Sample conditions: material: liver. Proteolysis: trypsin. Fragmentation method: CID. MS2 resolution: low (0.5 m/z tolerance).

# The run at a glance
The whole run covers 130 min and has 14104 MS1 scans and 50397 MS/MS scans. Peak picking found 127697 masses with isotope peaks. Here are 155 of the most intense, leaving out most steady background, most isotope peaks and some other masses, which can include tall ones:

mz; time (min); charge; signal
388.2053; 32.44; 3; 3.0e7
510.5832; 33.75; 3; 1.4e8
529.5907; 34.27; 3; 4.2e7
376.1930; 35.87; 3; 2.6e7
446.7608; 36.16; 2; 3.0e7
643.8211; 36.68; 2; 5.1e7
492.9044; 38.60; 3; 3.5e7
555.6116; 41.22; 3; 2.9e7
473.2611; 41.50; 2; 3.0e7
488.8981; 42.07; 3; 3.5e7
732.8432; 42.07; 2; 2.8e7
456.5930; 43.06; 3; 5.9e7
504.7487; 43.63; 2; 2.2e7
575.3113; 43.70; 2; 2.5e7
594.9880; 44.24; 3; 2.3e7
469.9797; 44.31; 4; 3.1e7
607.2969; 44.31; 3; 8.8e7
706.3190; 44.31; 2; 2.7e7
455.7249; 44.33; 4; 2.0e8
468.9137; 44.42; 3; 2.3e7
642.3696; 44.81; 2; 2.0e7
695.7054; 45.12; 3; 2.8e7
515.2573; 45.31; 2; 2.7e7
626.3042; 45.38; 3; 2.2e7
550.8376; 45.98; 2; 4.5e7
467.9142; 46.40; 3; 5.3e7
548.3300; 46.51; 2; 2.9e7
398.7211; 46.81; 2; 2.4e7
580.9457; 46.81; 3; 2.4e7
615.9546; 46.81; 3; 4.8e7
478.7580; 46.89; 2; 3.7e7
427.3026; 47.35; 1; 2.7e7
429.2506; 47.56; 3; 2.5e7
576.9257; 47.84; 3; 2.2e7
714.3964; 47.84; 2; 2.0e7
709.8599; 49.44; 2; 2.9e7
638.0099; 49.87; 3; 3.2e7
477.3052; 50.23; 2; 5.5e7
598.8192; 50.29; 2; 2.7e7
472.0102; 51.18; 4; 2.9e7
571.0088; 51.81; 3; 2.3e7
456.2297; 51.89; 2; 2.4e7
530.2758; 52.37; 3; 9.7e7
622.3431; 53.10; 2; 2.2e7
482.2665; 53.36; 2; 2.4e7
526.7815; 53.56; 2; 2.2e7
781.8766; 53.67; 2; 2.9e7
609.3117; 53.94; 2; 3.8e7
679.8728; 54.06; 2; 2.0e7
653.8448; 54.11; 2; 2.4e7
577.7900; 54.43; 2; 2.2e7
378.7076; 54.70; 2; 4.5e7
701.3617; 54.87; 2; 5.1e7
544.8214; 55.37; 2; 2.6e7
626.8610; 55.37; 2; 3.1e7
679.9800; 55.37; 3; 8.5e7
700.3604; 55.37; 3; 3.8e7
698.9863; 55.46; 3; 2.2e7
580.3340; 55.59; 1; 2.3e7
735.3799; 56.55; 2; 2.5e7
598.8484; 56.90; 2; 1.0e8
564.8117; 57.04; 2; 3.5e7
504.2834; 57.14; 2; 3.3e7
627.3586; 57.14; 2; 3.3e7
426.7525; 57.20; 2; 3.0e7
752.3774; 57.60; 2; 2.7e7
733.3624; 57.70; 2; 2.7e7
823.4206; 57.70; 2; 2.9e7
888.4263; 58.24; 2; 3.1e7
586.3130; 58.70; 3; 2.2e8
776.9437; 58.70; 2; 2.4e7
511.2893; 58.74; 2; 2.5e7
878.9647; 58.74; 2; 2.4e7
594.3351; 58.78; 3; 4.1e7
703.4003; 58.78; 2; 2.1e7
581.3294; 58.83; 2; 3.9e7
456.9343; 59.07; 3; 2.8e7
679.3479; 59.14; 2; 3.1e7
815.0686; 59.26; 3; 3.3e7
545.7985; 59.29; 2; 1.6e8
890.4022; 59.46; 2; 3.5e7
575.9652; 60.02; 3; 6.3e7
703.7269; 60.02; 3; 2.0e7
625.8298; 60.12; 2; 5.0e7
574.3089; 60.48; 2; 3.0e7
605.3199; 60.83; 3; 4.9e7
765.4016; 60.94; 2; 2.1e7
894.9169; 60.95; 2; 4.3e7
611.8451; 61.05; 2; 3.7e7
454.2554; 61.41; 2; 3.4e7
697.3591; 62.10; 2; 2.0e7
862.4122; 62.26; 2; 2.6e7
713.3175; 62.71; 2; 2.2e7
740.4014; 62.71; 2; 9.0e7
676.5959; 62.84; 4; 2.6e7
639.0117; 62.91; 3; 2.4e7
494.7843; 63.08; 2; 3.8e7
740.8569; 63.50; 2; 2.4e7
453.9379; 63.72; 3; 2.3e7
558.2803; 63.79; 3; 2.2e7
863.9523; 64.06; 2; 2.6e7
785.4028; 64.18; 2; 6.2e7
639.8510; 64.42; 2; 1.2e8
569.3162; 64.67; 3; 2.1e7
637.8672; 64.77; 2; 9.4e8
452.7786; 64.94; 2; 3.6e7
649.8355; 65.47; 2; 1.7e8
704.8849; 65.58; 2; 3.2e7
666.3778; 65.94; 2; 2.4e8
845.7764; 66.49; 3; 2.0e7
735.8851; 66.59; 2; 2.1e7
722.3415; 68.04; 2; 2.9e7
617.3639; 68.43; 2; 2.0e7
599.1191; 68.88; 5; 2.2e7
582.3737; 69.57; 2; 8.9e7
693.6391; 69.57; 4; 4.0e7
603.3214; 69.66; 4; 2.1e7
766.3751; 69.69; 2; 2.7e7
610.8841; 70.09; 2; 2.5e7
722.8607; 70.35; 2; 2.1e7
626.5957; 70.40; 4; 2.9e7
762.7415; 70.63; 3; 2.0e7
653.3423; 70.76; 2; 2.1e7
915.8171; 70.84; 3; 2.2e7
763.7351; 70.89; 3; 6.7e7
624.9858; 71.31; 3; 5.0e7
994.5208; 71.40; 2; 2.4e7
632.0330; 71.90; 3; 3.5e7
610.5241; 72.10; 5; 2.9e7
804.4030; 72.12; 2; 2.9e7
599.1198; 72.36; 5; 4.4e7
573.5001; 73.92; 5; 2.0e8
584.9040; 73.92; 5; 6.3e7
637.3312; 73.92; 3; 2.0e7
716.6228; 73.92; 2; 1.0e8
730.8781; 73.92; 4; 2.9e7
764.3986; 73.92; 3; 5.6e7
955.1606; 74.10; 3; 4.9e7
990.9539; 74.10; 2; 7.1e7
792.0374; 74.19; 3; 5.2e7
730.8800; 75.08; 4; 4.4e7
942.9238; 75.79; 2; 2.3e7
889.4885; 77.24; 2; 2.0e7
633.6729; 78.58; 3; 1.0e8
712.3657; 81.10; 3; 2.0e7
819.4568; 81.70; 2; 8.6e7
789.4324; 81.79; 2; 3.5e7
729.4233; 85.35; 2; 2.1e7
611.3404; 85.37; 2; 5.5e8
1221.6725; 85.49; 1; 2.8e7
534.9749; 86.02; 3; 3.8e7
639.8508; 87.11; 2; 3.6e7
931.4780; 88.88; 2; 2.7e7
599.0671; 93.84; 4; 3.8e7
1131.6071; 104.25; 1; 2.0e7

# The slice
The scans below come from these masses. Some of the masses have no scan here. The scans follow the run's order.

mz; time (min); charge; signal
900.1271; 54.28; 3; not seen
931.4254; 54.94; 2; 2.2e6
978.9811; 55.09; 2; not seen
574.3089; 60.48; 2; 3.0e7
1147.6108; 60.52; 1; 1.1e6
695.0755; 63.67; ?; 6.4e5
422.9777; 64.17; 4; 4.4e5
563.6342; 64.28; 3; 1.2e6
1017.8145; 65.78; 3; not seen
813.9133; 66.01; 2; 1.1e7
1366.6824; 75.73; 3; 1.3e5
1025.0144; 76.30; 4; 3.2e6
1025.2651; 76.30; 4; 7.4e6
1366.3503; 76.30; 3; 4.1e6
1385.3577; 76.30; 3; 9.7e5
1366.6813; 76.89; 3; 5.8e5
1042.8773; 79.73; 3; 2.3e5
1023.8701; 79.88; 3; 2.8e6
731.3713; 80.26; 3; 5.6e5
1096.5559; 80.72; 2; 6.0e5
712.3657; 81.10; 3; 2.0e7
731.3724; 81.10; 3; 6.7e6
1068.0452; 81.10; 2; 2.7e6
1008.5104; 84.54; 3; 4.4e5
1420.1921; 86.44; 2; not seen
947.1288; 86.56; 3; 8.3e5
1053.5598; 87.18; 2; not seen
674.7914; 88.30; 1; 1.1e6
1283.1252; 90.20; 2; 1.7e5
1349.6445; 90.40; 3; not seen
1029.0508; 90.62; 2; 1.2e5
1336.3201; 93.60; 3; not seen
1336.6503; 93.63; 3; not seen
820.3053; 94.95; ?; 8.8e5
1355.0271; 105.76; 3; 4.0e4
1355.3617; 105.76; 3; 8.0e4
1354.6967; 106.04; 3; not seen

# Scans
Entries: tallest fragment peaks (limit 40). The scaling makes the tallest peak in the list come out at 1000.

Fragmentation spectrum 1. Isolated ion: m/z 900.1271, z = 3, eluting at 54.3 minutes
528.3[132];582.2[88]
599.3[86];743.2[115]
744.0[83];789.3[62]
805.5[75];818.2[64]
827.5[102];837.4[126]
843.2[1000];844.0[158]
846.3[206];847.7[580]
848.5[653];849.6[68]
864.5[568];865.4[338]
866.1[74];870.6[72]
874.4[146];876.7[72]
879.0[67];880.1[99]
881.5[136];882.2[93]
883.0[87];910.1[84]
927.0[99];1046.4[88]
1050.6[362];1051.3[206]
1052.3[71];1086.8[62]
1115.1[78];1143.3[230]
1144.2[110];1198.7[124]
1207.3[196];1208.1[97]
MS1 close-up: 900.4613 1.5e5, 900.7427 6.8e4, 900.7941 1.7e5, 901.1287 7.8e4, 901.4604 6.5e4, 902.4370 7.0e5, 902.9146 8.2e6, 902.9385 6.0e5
Fragment ions: 528.3 b5, 582.2 b6-NH3 or y16-H2O+++, 599.3 b6, 789.3 y7, 846.3 y8, 881.5 y16++, 910.1 y17++, 927.0 b18++, 1050.6 y20++, 1143.3 y23++, 1207.3 y24++
Suggested sequence: [Carbamidomethyl]-LDQGGAPLAGTNKETTIQGLDGLSER
Probability: 0.35
Alternative assignments: something unlisted (prob. 0.65)

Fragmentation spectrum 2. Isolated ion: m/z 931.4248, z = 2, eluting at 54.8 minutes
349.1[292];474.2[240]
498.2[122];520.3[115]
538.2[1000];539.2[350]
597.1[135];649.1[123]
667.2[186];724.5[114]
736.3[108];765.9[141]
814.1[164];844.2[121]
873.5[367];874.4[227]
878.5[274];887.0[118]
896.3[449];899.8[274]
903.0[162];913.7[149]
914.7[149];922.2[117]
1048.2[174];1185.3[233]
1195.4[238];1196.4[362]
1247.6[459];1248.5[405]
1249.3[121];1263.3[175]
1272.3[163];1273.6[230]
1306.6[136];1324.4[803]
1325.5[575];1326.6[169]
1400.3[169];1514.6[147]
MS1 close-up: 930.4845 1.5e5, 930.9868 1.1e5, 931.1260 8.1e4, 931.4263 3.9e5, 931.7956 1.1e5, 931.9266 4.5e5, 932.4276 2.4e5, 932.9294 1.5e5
Fragment ions: 349.1 b2, 520.3 y8-H2O++ or y4-H2O, 538.2 y4, 539.2 y4 13C, 649.1 a5 or y5-H2O, 667.2 y5, 814.1 y6, 922.2 parent-H2O++, 1048.2 b8, 1185.3 y9, 1195.4 b9, 1272.3 y10, 1324.4 b10, 1325.5 b10 13C, 1400.3 y11
Suggested sequence: [Carbamidomethyl]-YQLQSQENFEPFM[Oxidation]K
Probability: 0.75
Alternative assignments: something unlisted (prob. 0.25)

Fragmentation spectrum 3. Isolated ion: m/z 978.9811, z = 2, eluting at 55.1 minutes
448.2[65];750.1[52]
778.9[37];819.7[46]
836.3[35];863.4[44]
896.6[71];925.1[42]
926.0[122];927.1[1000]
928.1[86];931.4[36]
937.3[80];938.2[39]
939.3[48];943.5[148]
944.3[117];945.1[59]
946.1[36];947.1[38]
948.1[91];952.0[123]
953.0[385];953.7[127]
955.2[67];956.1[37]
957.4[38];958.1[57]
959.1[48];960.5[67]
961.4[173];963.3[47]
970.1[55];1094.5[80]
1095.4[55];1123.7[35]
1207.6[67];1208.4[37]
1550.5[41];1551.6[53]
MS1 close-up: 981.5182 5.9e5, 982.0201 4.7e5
Fragment ions: 448.2 y4, 750.1 b5, 836.3 y8, 863.4 b6, 970.1 parent-H2O++, 1094.5 y10, 1095.4 y10 13C, 1207.6 y11, 1550.5 y14
Suggested sequence: [Carbamidomethyl]-YWSQQIEESTTVVTTK
Probability: 0.40
Alternative assignments: something unlisted (prob. 0.60)

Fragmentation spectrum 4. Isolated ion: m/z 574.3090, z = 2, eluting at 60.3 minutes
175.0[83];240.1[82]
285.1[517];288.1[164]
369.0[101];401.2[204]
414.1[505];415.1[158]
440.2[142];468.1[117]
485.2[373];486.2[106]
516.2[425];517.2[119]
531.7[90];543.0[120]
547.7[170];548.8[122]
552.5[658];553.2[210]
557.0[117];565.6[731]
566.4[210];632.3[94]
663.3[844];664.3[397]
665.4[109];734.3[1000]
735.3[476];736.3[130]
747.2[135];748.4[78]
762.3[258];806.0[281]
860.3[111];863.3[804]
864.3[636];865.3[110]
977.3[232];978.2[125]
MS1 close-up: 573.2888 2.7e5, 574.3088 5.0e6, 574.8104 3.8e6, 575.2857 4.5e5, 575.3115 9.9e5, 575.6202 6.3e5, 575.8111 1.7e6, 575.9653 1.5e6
Fragment ions: 175.0 y1, 285.1 b2, 288.1 y2, 401.2 y3, 414.1 b3, 415.1 b3 13C, 468.1 b4-NH3, 485.2 b4, 486.2 b4 13C, 516.2 y4, 517.2 y4 13C, 565.6 parent-H2O++, 632.3 b5, 663.3 y5, 664.3 y5 13C, 734.3 y6, 735.3 y6 13C, 747.2 b6, 748.4 b6 13C, 860.3 b7, 863.3 y7, 977.3 y8, 978.2 y8 13C
Suggested sequence: [Carbamidomethyl]-INEAFDLLR
Probability: 0.85
Alternative assignments: something unlisted (prob. 0.15)

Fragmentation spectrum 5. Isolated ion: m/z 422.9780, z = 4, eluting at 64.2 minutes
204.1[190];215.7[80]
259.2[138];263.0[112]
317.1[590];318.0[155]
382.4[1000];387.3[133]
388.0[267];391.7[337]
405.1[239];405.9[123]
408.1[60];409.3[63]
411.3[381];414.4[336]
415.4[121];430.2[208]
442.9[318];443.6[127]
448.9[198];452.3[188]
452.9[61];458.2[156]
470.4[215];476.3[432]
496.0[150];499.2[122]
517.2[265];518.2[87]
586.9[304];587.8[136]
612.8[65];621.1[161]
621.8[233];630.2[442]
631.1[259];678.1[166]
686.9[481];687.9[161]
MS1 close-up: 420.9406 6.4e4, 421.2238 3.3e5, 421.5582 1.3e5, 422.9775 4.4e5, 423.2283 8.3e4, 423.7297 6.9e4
Fragment ions: 204.1 y2, 215.7 y4++, 259.2 y5++, 263.0 b2, 317.1 y3, 391.7 b9+++, 408.1 b3-H2O, 430.2 y4, 476.3 y12+++, 499.2 y5-H2O, 517.2 y5, 518.2 y5 13C, 586.9 b9++, 630.2 b10++, 686.9 b11++
Suggested sequence: FDYKDKDFLSLIGK
Probability: 0.90
Alternative assignments: -

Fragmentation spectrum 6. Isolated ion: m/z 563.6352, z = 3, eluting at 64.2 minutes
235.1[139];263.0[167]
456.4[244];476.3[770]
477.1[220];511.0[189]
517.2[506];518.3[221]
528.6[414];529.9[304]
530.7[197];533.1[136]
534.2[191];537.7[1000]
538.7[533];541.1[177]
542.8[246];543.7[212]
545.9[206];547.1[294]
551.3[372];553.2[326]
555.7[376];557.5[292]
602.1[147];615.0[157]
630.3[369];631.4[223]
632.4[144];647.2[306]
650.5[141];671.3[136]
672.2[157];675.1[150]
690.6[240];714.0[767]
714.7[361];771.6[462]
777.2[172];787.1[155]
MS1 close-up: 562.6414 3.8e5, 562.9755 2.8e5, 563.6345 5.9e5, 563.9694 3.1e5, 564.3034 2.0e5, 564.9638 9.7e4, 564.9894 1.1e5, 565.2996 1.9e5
Fragment ions: 235.1 a2, 263.0 b2, 511.0 y9++, 517.2 y5, 518.3 y5 13C, 530.7 b8++, 630.3 y6 or b10++, 714.0 y12++, 771.6 y13++
Suggested sequence: FDYKDKDFLSLIGK
Probability: 0.99
Alternative assignments: -

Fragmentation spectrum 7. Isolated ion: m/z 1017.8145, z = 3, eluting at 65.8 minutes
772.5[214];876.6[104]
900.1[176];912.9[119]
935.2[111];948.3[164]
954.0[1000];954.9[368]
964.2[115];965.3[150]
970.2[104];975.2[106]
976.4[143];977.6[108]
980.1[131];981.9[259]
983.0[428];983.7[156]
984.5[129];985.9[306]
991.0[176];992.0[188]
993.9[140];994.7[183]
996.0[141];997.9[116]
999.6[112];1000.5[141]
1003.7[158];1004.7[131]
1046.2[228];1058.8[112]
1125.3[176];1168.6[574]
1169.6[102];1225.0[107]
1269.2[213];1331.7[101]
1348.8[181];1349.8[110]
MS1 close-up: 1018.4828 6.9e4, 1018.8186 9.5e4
Fragment ions: 772.5 y13++, 954.0 y16++, 976.4 b17++, 1003.7 y17++ or y8, 1125.3 y19++, 1168.6 y20++, 1225.0 y21++, 1348.8 y23++
Suggested sequence: [Acetyl]-SLIC[Carbamidomethyl]SISNEVPEHPC[Carbamidomethyl]VSPVSNHVYER
Probability: 0.90
Alternative assignments: -

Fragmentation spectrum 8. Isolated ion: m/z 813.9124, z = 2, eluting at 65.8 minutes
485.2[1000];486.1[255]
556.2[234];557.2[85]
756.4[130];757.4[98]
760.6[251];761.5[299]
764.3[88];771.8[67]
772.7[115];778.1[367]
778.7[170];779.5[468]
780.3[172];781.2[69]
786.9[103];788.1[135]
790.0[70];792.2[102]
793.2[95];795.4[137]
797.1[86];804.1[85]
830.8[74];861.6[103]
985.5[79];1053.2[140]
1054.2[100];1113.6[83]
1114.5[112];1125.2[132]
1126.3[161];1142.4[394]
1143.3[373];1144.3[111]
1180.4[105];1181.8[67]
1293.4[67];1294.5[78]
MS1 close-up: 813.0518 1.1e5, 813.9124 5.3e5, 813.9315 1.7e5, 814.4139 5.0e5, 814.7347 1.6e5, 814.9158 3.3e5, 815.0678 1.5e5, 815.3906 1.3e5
Fragment ions: 485.2 y4, 486.1 y4 13C, 556.2 y5, 557.2 y5 13C, 756.4 y7, 1142.4 b9, 1180.4 y10
Suggested sequence: [Carbamidomethyl]-FELTC[Carbamidomethyl]YSLAPQIK
Probability: 0.35
Alternative assignments: something unlisted (prob. 0.65)

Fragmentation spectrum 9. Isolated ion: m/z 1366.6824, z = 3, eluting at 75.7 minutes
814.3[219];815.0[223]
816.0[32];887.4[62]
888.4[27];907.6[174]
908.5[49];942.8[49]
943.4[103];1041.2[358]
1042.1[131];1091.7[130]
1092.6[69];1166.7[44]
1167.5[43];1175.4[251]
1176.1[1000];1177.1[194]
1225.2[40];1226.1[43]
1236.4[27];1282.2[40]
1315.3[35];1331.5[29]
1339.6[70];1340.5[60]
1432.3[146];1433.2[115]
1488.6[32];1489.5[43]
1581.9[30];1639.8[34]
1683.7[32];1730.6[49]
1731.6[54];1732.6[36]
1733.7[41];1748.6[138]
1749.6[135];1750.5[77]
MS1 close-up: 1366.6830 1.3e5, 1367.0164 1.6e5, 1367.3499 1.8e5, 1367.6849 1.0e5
Fragment ions: 814.3 y15++, 907.6 y16++, 943.4 y17++, 1041.2 y19++, 1091.7 y20++, 1166.7 y22-H2O++, 1176.1 y22++, 1225.2 y23++, 1236.4 b23++, 1282.2 y24++, 1339.6 y25++, 1432.3 y27++, 1581.9 y29++, 1748.6 b16, 1749.6 b16 13C
Suggested sequence: LFATEATSDWLNAN[Deamidated]NVPATPVAWPSQEGQNPSLSSIRK
Probability: 0.45
Alternative assignments: LFATEATSDWLNANN[Deamidated]VPATPVAWPSQEGQNPSLSSIRK (prob. 0.20); LFATEATSDWLN[Deamidated]ANNVPATPVAWPSQEGQNPSLSSIRK (prob. 0.15); something unlisted (prob. 0.20)
Positional isomers that this scan does not fully resolve.

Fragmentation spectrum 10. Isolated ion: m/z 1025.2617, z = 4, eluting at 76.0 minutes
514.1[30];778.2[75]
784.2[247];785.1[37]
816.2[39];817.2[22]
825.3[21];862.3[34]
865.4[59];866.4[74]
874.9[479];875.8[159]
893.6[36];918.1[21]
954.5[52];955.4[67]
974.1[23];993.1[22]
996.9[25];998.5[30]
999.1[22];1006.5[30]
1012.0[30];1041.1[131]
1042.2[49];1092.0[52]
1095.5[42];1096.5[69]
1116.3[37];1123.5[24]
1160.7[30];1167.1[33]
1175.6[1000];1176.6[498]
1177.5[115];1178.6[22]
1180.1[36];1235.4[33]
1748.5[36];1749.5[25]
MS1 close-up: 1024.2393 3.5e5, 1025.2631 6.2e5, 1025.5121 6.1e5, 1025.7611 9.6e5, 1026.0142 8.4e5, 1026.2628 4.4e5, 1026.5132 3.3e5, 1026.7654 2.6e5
Fragment ions: 784.2 y22+++, 874.9 b16++, 955.4 y27+++, 1041.1 y19++, 1175.6 y22++
Suggested sequence: LFATEATSDWLN[Deamidated]ANNVPATPVAWPSQEGQNPSLSSIRK
Probability: 0.20
Alternative assignments: LFATEATSDWLNAN[Deamidated]NVPATPVAWPSQEGQNPSLSSIRK (prob. 0.20); LFATEATSDWLNANN[Deamidated]VPATPVAWPSQEGQNPSLSSIRK (prob. 0.10); something unlisted (prob. 0.50)
Positional isomers that this scan does not fully resolve.

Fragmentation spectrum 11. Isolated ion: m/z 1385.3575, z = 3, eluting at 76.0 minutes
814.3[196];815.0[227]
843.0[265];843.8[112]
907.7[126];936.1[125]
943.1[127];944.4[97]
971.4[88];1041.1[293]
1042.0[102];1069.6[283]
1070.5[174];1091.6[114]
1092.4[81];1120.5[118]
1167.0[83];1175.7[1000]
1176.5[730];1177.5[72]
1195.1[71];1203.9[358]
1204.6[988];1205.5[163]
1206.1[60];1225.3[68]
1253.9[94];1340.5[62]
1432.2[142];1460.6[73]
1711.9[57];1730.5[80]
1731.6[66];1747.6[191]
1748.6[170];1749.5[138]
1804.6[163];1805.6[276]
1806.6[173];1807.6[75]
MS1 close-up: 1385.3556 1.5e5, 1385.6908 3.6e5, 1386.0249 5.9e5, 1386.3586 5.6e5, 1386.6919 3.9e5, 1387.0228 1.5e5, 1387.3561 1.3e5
Fragment ions: 814.3 y15++, 907.7 y16++, 943.1 y17++, 1041.1 y19++, 1091.6 y20++, 1175.7 y22++, 1225.3 y23++, 1432.2 y27++, 1460.6 b13-NH3, 1804.6 b16
Suggested sequence: [Carbamidomethyl]-LFATEATSDWLNANNVPATPVAWPSQEGQNPSLSSIRK
Probability: 0.25
Alternative assignments: something unlisted (prob. 0.75)

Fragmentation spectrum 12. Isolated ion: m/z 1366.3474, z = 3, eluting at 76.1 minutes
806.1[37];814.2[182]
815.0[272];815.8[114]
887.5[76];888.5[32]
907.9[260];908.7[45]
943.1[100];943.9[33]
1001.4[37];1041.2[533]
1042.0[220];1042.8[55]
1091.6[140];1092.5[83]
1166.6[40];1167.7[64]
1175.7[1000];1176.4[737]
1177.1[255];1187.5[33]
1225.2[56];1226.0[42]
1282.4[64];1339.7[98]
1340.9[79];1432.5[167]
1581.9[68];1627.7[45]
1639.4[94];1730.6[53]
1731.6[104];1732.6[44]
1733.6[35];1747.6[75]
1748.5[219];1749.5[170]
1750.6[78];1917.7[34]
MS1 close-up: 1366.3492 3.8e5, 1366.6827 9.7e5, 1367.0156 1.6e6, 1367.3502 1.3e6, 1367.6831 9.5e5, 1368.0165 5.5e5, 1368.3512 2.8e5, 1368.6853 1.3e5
Fragment ions: 814.2 y15++, 887.5 y8, 888.5 y8 13C, 907.9 y16++, 943.1 y17++, 1001.4 y9, 1041.2 y19++, 1091.6 y20++, 1166.6 y22-H2O++, 1175.7 y22++, 1225.2 y23++, 1282.4 y24++, 1627.7 y15
Suggested sequence: LFATEATSDWLNANNVPATPVAWPSQEGQNPSLSSIRK
Probability: 0.90
Alternative assignments: -

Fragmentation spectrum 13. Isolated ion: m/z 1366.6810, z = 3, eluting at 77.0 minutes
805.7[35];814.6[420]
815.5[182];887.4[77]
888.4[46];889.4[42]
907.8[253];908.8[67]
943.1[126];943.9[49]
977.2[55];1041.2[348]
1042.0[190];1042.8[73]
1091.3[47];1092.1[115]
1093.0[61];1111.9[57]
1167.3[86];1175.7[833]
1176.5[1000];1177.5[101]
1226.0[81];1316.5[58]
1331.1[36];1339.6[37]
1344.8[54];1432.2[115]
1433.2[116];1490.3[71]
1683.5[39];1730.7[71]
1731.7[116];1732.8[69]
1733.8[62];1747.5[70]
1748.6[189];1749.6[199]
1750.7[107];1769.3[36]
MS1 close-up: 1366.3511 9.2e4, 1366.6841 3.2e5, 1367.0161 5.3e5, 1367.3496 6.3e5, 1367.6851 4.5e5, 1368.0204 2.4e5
Fragment ions: 814.6 y15++, 887.4 y8, 888.4 y8 13C, 907.8 y16++, 943.1 y17++, 1041.2 y19++, 1175.7 y22++, 1339.6 y25++, 1432.2 y27++, 1730.7 b16-H2O, 1731.7 b16-NH3, 1732.8 b16-NH3 13C, 1748.6 b16, 1749.6 b16 13C, 1769.3 y33++
Suggested sequence: LFATEATSDWLNANN[Deamidated]VPATPVAWPSQEGQNPSLSSIRK
Probability: 0.25
Alternative assignments: LFATEATSDWLNAN[Deamidated]NVPATPVAWPSQEGQNPSLSSIRK (prob. 0.25); LFATEATSDWLNANNVPATPVAWPSQEGQN[Deamidated]PSLSSIRK (prob. 0.10); LFATEATSDWLN[Deamidated]ANNVPATPVAWPSQEGQNPSLSSIRK (prob. 0.10); something unlisted (prob. 0.30)
Positional isomers that this scan does not fully resolve.

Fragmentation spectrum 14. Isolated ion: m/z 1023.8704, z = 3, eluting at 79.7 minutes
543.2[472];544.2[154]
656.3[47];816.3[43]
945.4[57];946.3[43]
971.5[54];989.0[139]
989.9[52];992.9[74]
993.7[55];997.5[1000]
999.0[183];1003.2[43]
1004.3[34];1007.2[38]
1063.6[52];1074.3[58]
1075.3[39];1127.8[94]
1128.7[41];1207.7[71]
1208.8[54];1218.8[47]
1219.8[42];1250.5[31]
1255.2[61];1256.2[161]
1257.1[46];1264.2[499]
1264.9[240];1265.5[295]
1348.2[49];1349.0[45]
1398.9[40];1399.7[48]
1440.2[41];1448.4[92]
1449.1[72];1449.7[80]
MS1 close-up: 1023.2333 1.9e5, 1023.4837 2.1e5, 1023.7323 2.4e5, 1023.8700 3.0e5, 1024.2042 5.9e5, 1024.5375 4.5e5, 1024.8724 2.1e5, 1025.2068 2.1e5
Fragment ions: 543.2 y5, 544.2 y5 13C, 656.3 y6, 816.3 y7, 945.4 y8, 946.3 y8 13C, 999.0 b19++, 1074.3 y9, 1075.3 y9 13C, 1127.8 b21++ or y20-H2O++, 1207.7 b22++, 1264.2 b23++, 1348.2 b25++, 1398.9 b26++, 1448.4 b27++
Suggested sequence: LSLELGGKNPAIIFEDANLEEC[Carbamidomethyl]IPATVR
Probability: 0.90
Alternative assignments: -

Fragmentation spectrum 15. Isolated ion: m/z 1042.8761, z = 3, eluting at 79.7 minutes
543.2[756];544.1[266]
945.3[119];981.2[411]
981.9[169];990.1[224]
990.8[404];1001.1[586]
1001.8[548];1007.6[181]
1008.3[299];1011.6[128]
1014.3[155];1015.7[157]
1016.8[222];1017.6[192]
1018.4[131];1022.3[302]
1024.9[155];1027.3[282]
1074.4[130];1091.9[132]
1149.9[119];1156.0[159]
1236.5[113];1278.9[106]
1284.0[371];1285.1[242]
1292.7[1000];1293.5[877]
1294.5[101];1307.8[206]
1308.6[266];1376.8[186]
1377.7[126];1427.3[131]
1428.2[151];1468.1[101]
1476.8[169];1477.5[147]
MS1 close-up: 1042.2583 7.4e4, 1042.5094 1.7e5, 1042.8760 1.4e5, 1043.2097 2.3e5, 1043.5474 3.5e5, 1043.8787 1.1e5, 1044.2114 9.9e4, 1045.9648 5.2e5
Fragment ions: 543.2 y5, 544.1 y5 13C, 945.3 y8, 1022.3 y18-H2O++, 1027.3 b19++, 1074.4 y9, 1091.9 b20++, 1156.0 b21++, 1236.5 b22++, 1284.0 b23-H2O++ or b23-NH3++, 1292.7 b23++, 1376.8 b25++, 1427.3 b26++, 1476.8 b27++
Suggested sequence: [Carbamidomethyl]-LSLELGGKNPAIIFEDANLEEC[Carbamidomethyl]IPATVR
Probability: 0.30
Alternative assignments: something unlisted (prob. 0.70)

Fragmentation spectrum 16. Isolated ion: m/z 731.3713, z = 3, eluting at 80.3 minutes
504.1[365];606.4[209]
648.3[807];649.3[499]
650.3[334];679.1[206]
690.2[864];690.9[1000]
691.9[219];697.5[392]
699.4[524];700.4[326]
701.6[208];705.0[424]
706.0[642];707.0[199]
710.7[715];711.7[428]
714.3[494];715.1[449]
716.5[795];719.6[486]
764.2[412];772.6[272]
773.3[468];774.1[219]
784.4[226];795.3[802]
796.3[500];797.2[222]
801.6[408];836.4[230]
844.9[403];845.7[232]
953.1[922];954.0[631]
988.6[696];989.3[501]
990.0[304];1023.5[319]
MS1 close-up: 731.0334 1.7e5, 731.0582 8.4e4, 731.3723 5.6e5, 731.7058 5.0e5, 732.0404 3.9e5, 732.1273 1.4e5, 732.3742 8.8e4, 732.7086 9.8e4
Fragment ions: 504.1 y4, 606.4 b11++, 648.3 y6, 699.4 b13++, 773.3 b14++, 795.3 y7, 796.3 y7 13C, 801.6 b15++, 844.9 b16++, 1023.5 b19++
Suggested sequence: [Carbamidomethyl]-AVIGDHGDEIFSVFGSPFLK
Probability: 0.35
Alternative assignments: something unlisted (prob. 0.65)

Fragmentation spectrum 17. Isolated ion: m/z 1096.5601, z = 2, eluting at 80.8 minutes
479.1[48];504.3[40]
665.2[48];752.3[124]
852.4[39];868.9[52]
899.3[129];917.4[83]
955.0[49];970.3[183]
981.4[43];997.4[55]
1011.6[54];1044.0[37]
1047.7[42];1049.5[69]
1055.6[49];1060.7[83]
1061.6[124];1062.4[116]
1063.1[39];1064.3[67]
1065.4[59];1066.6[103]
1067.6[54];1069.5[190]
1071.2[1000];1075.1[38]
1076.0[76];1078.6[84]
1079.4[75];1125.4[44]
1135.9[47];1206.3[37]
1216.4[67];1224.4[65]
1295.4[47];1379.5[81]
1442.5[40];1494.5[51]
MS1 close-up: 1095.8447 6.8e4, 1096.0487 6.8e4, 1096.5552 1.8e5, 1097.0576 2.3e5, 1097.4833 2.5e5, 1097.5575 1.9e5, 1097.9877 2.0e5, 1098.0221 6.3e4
Fragment ions: none
Suggested sequence: unassigned

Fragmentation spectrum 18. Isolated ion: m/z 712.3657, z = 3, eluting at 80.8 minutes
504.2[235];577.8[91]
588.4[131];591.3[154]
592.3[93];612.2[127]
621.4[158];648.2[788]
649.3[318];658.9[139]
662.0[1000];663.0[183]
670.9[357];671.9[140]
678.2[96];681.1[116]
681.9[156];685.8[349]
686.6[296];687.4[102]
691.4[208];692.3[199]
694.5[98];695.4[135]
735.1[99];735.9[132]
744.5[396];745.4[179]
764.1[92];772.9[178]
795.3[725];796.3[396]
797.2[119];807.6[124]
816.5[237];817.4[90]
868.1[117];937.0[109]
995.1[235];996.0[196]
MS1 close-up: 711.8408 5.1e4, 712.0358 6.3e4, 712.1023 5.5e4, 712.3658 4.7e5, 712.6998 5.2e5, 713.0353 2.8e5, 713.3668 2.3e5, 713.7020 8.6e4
Fragment ions: 504.2 y4 or b10++, 577.8 b11++, 591.3 y5, 621.4 y11++ or b12++, 648.2 y6, 649.3 y6 13C, 662.0 b13-H2O++, 670.9 b13++, 685.8 y12++, 744.5 b14++, 772.9 b15++, 795.3 y7, 796.3 y7 13C, 816.5 b16++, 995.1 b19++
Suggested sequence: AVIGDHGDEIFSVFGSPFLK
Probability: 0.90
Alternative assignments: -

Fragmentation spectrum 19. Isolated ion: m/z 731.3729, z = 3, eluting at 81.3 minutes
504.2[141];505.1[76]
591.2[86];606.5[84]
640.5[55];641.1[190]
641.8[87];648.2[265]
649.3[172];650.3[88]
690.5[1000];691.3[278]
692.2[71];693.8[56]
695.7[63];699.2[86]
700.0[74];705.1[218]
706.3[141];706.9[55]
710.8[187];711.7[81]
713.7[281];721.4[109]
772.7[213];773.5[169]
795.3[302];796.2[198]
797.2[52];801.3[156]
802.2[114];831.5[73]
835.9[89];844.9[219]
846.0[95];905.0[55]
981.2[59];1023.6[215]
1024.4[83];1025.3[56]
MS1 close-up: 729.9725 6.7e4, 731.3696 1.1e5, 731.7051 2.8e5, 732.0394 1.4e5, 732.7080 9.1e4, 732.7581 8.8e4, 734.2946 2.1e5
Fragment ions: 504.2 y4, 591.2 y5, 606.5 b11++, 648.2 y6, 690.5 b13-H2O++, 699.2 b13++, 772.7 b14++, 795.3 y7, 796.2 y7 13C, 801.3 b15++, 831.5 y15-H2O++, 835.9 b16-H2O++, 844.9 b16++, 981.2 y9, 1023.6 b19++ or y19-H2O++
Suggested sequence: [Carbamidomethyl]-AVIGDHGDEIFSVFGSPFLK
Probability: 0.30
Alternative assignments: something unlisted (prob. 0.70)

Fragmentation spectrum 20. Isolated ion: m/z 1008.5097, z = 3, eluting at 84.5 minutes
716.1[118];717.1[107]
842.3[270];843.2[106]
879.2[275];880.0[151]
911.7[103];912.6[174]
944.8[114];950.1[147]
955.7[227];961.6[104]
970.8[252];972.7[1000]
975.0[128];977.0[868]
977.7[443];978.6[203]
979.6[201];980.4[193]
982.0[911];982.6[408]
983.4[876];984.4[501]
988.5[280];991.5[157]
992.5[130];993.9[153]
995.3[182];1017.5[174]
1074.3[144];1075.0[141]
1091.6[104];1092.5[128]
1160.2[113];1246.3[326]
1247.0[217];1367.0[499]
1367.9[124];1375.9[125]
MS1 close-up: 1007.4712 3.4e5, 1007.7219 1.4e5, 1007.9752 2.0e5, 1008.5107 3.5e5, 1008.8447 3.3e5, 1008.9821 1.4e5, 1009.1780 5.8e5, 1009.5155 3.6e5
Fragment ions: 842.3 y7, 843.2 y7 13C, 879.2 y15++, 911.7 y23+++, 950.1 b15++, 955.7 y8, 991.5 b8, 1017.5 y17++, 1074.3 y18++, 1091.6 b18++, 1246.3 y21++, 1367.0 y23++
Suggested sequence: YQLQSQENFEPFM[Carbamidomethyl]KAIGLPEDLIQK
Probability: 0.15
Alternative assignments: YQLQSQENFEPFMK[Carbamidomethyl]AIGLPEDLIQK (prob. 0.15); something unlisted (prob. 0.70)
Positional isomers that this scan does not fully resolve.

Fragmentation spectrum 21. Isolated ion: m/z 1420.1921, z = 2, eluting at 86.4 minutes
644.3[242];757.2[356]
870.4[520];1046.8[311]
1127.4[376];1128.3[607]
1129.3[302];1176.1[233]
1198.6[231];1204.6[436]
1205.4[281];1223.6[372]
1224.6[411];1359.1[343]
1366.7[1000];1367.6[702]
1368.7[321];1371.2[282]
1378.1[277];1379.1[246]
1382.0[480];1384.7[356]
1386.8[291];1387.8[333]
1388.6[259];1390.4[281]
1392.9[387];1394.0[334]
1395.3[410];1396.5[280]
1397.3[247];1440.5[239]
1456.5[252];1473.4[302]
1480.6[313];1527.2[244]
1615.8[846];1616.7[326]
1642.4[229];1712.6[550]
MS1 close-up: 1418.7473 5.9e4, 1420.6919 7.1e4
Fragment ions: 644.3 y5, 757.2 y6, 870.4 y7, 1127.4 y10 or y21++, 1128.3 b10, 1129.3 b10 13C, 1176.1 y22++, 1198.6 y11, 1204.6 y23++, 1366.7 y13, 1367.6 y13 13C, 1456.5 b13-NH3, 1473.4 b13, 1480.6 y14, 1712.6 b16
Suggested sequence: [Carbamidomethyl]-DC[Carbamidomethyl]VGPEVENAC[Carbamidomethyl]ANPAAGTVILLENLR
Probability: 0.35
Alternative assignments: something unlisted (prob. 0.65)

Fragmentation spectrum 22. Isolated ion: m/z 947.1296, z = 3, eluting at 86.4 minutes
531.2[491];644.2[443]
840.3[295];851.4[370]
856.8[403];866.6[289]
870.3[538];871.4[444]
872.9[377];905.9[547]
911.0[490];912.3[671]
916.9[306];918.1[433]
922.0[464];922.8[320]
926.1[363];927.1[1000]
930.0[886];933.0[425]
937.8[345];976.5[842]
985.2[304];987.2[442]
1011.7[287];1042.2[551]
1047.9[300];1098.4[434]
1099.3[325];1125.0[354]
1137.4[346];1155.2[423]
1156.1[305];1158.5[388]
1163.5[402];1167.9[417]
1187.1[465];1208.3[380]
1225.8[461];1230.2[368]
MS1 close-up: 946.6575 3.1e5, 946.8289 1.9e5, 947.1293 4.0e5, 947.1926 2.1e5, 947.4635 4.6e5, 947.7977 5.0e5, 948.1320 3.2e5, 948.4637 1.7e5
Fragment ions: 531.2 y4, 644.2 y5, 856.8 b16++ or y16++, 870.3 y7, 985.2 b19++, 1042.2 b20++, 1098.4 b21++, 1155.2 b22++
Suggested sequence: [Carbamidomethyl]-DC[Carbamidomethyl]VGPEVENAC[Carbamidomethyl]ANPAAGTVILLENLR
Probability: 0.35
Alternative assignments: something unlisted (prob. 0.65)

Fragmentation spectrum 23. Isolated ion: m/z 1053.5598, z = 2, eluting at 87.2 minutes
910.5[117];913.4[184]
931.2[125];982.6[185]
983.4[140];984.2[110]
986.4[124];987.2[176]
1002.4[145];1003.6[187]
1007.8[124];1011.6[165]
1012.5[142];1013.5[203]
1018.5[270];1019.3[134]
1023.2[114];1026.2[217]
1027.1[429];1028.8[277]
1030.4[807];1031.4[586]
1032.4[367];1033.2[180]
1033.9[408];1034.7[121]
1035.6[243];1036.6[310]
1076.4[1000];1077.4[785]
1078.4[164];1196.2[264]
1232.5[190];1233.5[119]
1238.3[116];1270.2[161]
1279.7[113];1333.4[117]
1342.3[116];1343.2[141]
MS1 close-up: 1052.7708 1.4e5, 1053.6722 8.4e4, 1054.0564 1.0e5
Fragment ions: 913.4 b8-H2O, 931.2 b8, 1013.5 b9-NH3, 1030.4 b9, 1031.4 b9 13C, 1076.4 y10, 1077.4 y10 13C, 1232.5 y12, 1233.5 y12 13C, 1279.7 b12-H2O, 1333.4 y13
Suggested sequence: [Carbamidomethyl]-VILQDFTGVPAVVDFAAMR
Probability: 0.25
Alternative assignments: VILQD[Carbamidomethyl]FTGVPAVVDFAAMR (prob. 0.05); something unlisted (prob. 0.70)
Positional isomers that this scan does not fully resolve.

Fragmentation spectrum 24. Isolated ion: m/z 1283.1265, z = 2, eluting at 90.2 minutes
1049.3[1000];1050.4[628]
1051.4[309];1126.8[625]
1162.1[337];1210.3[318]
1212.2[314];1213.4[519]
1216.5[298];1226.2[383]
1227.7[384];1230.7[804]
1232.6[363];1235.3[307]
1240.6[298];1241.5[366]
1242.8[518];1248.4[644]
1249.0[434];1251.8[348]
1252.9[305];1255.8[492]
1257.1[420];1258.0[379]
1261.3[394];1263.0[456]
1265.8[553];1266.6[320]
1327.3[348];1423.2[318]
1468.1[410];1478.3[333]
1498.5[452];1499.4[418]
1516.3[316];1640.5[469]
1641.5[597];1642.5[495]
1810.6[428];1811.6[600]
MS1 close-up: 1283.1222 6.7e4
Fragment ions: 1049.3 y8, 1050.4 y8 13C, 1212.2 y9, 1640.5 y13, 1641.5 y13 13C, 1810.6 y15
Suggested sequence: EPLGVC[Carbamidomethyl]VGIGAWNYPFQIAC[Carbamidomethyl]WK
Probability: 0.60
Alternative assignments: something unlisted (prob. 0.40)

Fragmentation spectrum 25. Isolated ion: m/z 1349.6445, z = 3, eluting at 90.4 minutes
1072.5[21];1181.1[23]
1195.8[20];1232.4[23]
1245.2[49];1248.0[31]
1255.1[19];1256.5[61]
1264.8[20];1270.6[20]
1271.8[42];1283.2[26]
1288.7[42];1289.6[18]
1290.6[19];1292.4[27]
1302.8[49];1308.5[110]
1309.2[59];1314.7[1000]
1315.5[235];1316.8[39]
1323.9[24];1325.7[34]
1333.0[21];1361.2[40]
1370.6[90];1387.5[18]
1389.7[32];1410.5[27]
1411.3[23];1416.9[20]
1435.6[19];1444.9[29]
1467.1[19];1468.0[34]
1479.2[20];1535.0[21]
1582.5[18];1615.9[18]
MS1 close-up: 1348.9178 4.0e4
Fragment ions: none
Suggested sequence: unknown

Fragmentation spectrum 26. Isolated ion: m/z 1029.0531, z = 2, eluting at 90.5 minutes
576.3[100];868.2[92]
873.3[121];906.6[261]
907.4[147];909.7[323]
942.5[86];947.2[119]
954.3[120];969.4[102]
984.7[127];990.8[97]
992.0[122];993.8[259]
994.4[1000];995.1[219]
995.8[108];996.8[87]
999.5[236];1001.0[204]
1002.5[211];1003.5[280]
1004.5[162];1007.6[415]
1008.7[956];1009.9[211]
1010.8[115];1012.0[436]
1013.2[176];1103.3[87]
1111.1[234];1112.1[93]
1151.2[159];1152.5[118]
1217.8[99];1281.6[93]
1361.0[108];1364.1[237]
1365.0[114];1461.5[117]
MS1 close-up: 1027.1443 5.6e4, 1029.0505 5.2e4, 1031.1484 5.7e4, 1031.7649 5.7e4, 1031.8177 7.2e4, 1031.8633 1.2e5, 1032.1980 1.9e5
Fragment ions: 873.3 y8, 954.3 b9, 1002.5 y9, 1103.3 y10
Suggested sequence: [Carbamidomethyl]-AGGILQEDITEAC[Carbamidomethyl]LILGVK
Probability: 0.30
Alternative assignments: something unlisted (prob. 0.70)

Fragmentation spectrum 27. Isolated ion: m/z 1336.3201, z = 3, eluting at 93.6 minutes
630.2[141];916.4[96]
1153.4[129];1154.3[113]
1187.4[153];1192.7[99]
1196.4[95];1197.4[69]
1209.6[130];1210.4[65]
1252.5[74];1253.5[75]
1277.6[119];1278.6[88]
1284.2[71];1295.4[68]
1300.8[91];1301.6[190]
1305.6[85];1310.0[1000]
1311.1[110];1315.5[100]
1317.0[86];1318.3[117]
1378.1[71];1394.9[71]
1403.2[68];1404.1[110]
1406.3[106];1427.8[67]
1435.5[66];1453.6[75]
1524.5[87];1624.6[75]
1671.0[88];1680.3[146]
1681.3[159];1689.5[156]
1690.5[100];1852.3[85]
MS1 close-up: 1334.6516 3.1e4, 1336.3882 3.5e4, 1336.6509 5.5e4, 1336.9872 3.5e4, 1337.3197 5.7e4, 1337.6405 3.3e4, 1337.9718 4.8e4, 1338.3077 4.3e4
Fragment ions: 630.2 y6, 1153.4 y10, 1154.3 y10 13C, 1192.7 y22++, 1196.4 b10, 1197.4 b10 13C, 1252.5 y11, 1253.5 b11, 1277.6 y24++, 1318.3 y25-H2O++, 1406.3 y27++, 1427.8 b27++, 1435.5 b13-H2O, 1453.6 b13, 1671.0 y32++, 1680.3 b31-H2O++, 1689.5 b31++, 1852.3 b34++
Suggested sequence: HEWITTEEGIGTVGISNFAQEALGDVVYC[Carbamidomethyl]SLPEVGTK
Probability: 0.90
Alternative assignments: -

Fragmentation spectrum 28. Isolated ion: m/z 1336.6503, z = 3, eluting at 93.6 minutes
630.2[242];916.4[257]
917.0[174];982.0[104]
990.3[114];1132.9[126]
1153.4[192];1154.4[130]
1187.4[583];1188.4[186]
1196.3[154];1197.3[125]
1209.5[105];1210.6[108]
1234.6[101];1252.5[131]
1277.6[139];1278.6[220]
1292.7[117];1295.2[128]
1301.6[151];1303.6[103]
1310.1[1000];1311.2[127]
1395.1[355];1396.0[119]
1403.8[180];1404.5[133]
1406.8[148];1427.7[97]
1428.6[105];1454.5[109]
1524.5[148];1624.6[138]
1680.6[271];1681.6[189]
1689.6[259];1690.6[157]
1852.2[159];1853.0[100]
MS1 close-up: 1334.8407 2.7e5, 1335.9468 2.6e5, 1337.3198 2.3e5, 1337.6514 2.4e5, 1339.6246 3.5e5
Fragment ions: 630.2 y6, 990.3 y9, 1153.4 y10, 1154.4 y10 13C, 1196.3 b10, 1197.3 b10 13C, 1252.5 y11, 1277.6 y24++, 1427.7 b27++, 1680.6 b31-NH3++ or b31-H2O++, 1689.6 b31++ or y16-H2O, 1852.2 b34++
Suggested sequence: HEWITTEEGIGTVGISNFAQEALGDVVYC[Carbamidomethyl]SLPEVGTK at M+1
Probability: 0.55
Alternative assignments: something unlisted (prob. 0.45)

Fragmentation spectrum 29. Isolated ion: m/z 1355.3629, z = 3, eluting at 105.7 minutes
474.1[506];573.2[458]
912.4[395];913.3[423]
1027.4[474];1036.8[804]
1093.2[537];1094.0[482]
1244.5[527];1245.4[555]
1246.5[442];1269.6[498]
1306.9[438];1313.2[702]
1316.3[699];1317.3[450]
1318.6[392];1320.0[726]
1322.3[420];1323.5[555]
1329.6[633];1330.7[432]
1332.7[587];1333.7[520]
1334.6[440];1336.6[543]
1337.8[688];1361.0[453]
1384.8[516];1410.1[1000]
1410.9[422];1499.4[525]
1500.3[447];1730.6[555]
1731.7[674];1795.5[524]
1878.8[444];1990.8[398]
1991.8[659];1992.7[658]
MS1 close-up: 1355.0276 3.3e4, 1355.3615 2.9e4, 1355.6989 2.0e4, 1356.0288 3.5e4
Fragment ions: 474.1 y4, 573.2 y5, 912.4 y8, 1027.4 y9, 1036.8 y19++, 1093.2 y20++, 1244.5 y11, 1410.1 b28++, 1499.4 y28++, 1730.6 b18, 1731.7 b18 13C, 1878.8 b37-H2O++, 1990.8 b20
Suggested sequence: LGPNSGQQPGEPLADGLVFLPATLAFNLGC[Carbamidomethyl]DPLEVGELR at M+2
Probability: 0.45
Alternative assignments: LGPN[Deamidated]SGQQPGEPLADGLVFLPATLAFNLGC[Carbamidomethyl]DPLEVGELR at M+1 (prob. 0.10); something unlisted (prob. 0.45)
A deamidated peptide is hard to tell from a heavier isotope of the unmodified one.

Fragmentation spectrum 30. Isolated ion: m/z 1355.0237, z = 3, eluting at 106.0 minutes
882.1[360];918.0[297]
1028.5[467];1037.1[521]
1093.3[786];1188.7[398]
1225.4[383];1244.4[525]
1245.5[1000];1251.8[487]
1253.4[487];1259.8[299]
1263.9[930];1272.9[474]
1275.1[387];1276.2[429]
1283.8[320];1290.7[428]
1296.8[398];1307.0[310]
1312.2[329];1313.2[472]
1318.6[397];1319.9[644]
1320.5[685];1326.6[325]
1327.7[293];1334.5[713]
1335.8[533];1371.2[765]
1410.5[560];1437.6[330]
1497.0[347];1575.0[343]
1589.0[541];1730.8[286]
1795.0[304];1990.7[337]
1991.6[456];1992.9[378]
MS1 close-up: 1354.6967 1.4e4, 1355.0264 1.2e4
Fragment ions: none
Suggested sequence: no confident match

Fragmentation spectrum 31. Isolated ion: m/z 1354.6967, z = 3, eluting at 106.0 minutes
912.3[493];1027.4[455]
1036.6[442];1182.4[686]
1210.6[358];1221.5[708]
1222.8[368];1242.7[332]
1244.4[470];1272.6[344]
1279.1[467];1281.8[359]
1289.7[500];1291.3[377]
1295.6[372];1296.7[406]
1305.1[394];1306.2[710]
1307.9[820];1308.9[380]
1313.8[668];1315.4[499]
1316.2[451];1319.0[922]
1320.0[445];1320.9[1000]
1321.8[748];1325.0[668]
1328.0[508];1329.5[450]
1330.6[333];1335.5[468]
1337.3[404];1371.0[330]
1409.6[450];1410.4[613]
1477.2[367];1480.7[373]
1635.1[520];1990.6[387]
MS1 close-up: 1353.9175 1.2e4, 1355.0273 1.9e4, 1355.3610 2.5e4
Fragment ions: 912.3 y8, 1027.4 y9, 1036.6 y19++, 1222.8 b25++, 1244.4 y11, 1272.6 y23++, 1409.6 b28++
Suggested sequence: LGPNSGQQPGEPLADGLVFLPATLAFNLGC[Carbamidomethyl]DPLEVGELR
Probability: 0.60
Alternative assignments: something unlisted (prob. 0.40)

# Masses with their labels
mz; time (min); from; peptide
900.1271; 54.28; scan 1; [Carbamidomethyl]-LDQGGAPLAGTNKETTIQGLDGLSER (only a guess)
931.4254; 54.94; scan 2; [Carbamidomethyl]-YQLQSQENFEPFM[Oxidation]K (uncertain)
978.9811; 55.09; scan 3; [Carbamidomethyl]-YWSQQIEESTTVVTTK (only a guess)
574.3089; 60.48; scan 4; [Carbamidomethyl]-INEAFDLLR
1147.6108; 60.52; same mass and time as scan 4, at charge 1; [Carbamidomethyl]-INEAFDLLR
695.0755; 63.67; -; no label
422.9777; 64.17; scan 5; FDYKDKDFLSLIGK
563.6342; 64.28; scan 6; FDYKDKDFLSLIGK
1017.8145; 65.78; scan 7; [Acetyl]-SLIC[Carbamidomethyl]SISNEVPEHPC[Carbamidomethyl]VSPVSNHVYER
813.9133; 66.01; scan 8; [Carbamidomethyl]-FELTC[Carbamidomethyl]YSLAPQIK (only a guess)
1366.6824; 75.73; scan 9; LFATEATSDWLNAN[Deamidated]NVPATPVAWPSQEGQNPSLSSIRK (only a guess)
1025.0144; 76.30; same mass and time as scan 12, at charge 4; LFATEATSDWLNANNVPATPVAWPSQEGQNPSLSSIRK
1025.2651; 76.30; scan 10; LFATEATSDWLN[Deamidated]ANNVPATPVAWPSQEGQNPSLSSIRK (only a guess)
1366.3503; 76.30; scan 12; LFATEATSDWLNANNVPATPVAWPSQEGQNPSLSSIRK
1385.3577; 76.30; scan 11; [Carbamidomethyl]-LFATEATSDWLNANNVPATPVAWPSQEGQNPSLSSIRK (only a guess)
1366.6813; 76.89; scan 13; LFATEATSDWLNANN[Deamidated]VPATPVAWPSQEGQNPSLSSIRK (only a guess)
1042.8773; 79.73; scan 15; [Carbamidomethyl]-LSLELGGKNPAIIFEDANLEEC[Carbamidomethyl]IPATVR (only a guess)
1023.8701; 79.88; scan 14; LSLELGGKNPAIIFEDANLEEC[Carbamidomethyl]IPATVR
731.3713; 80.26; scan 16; [Carbamidomethyl]-AVIGDHGDEIFSVFGSPFLK (only a guess)
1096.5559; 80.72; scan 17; no label
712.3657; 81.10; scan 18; AVIGDHGDEIFSVFGSPFLK
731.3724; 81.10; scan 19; [Carbamidomethyl]-AVIGDHGDEIFSVFGSPFLK (only a guess)
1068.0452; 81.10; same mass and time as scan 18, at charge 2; AVIGDHGDEIFSVFGSPFLK
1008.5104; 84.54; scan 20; YQLQSQENFEPFM[Carbamidomethyl]KAIGLPEDLIQK (only a guess)
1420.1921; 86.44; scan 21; [Carbamidomethyl]-DC[Carbamidomethyl]VGPEVENAC[Carbamidomethyl]ANPAAGTVILLENLR (only a guess)
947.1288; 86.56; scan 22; [Carbamidomethyl]-DC[Carbamidomethyl]VGPEVENAC[Carbamidomethyl]ANPAAGTVILLENLR (only a guess)
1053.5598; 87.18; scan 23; [Carbamidomethyl]-VILQDFTGVPAVVDFAAMR (only a guess)
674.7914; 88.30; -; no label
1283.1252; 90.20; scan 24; EPLGVC[Carbamidomethyl]VGIGAWNYPFQIAC[Carbamidomethyl]WK (uncertain)
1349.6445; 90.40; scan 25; no label
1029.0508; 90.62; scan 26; [Carbamidomethyl]-AGGILQEDITEAC[Carbamidomethyl]LILGVK (only a guess)
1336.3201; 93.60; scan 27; HEWITTEEGIGTVGISNFAQEALGDVVYC[Carbamidomethyl]SLPEVGTK
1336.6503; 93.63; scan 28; HEWITTEEGIGTVGISNFAQEALGDVVYC[Carbamidomethyl]SLPEVGTK at M+1 (uncertain)
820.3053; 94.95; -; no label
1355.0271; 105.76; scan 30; no label
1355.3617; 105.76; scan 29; LGPNSGQQPGEPLADGLVFLPATLAFNLGC[Carbamidomethyl]DPLEVGELR at M+2 (only a guess)
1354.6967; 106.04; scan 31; LGPNSGQQPGEPLADGLVFLPATLAFNLGC[Carbamidomethyl]DPLEVGELR (uncertain)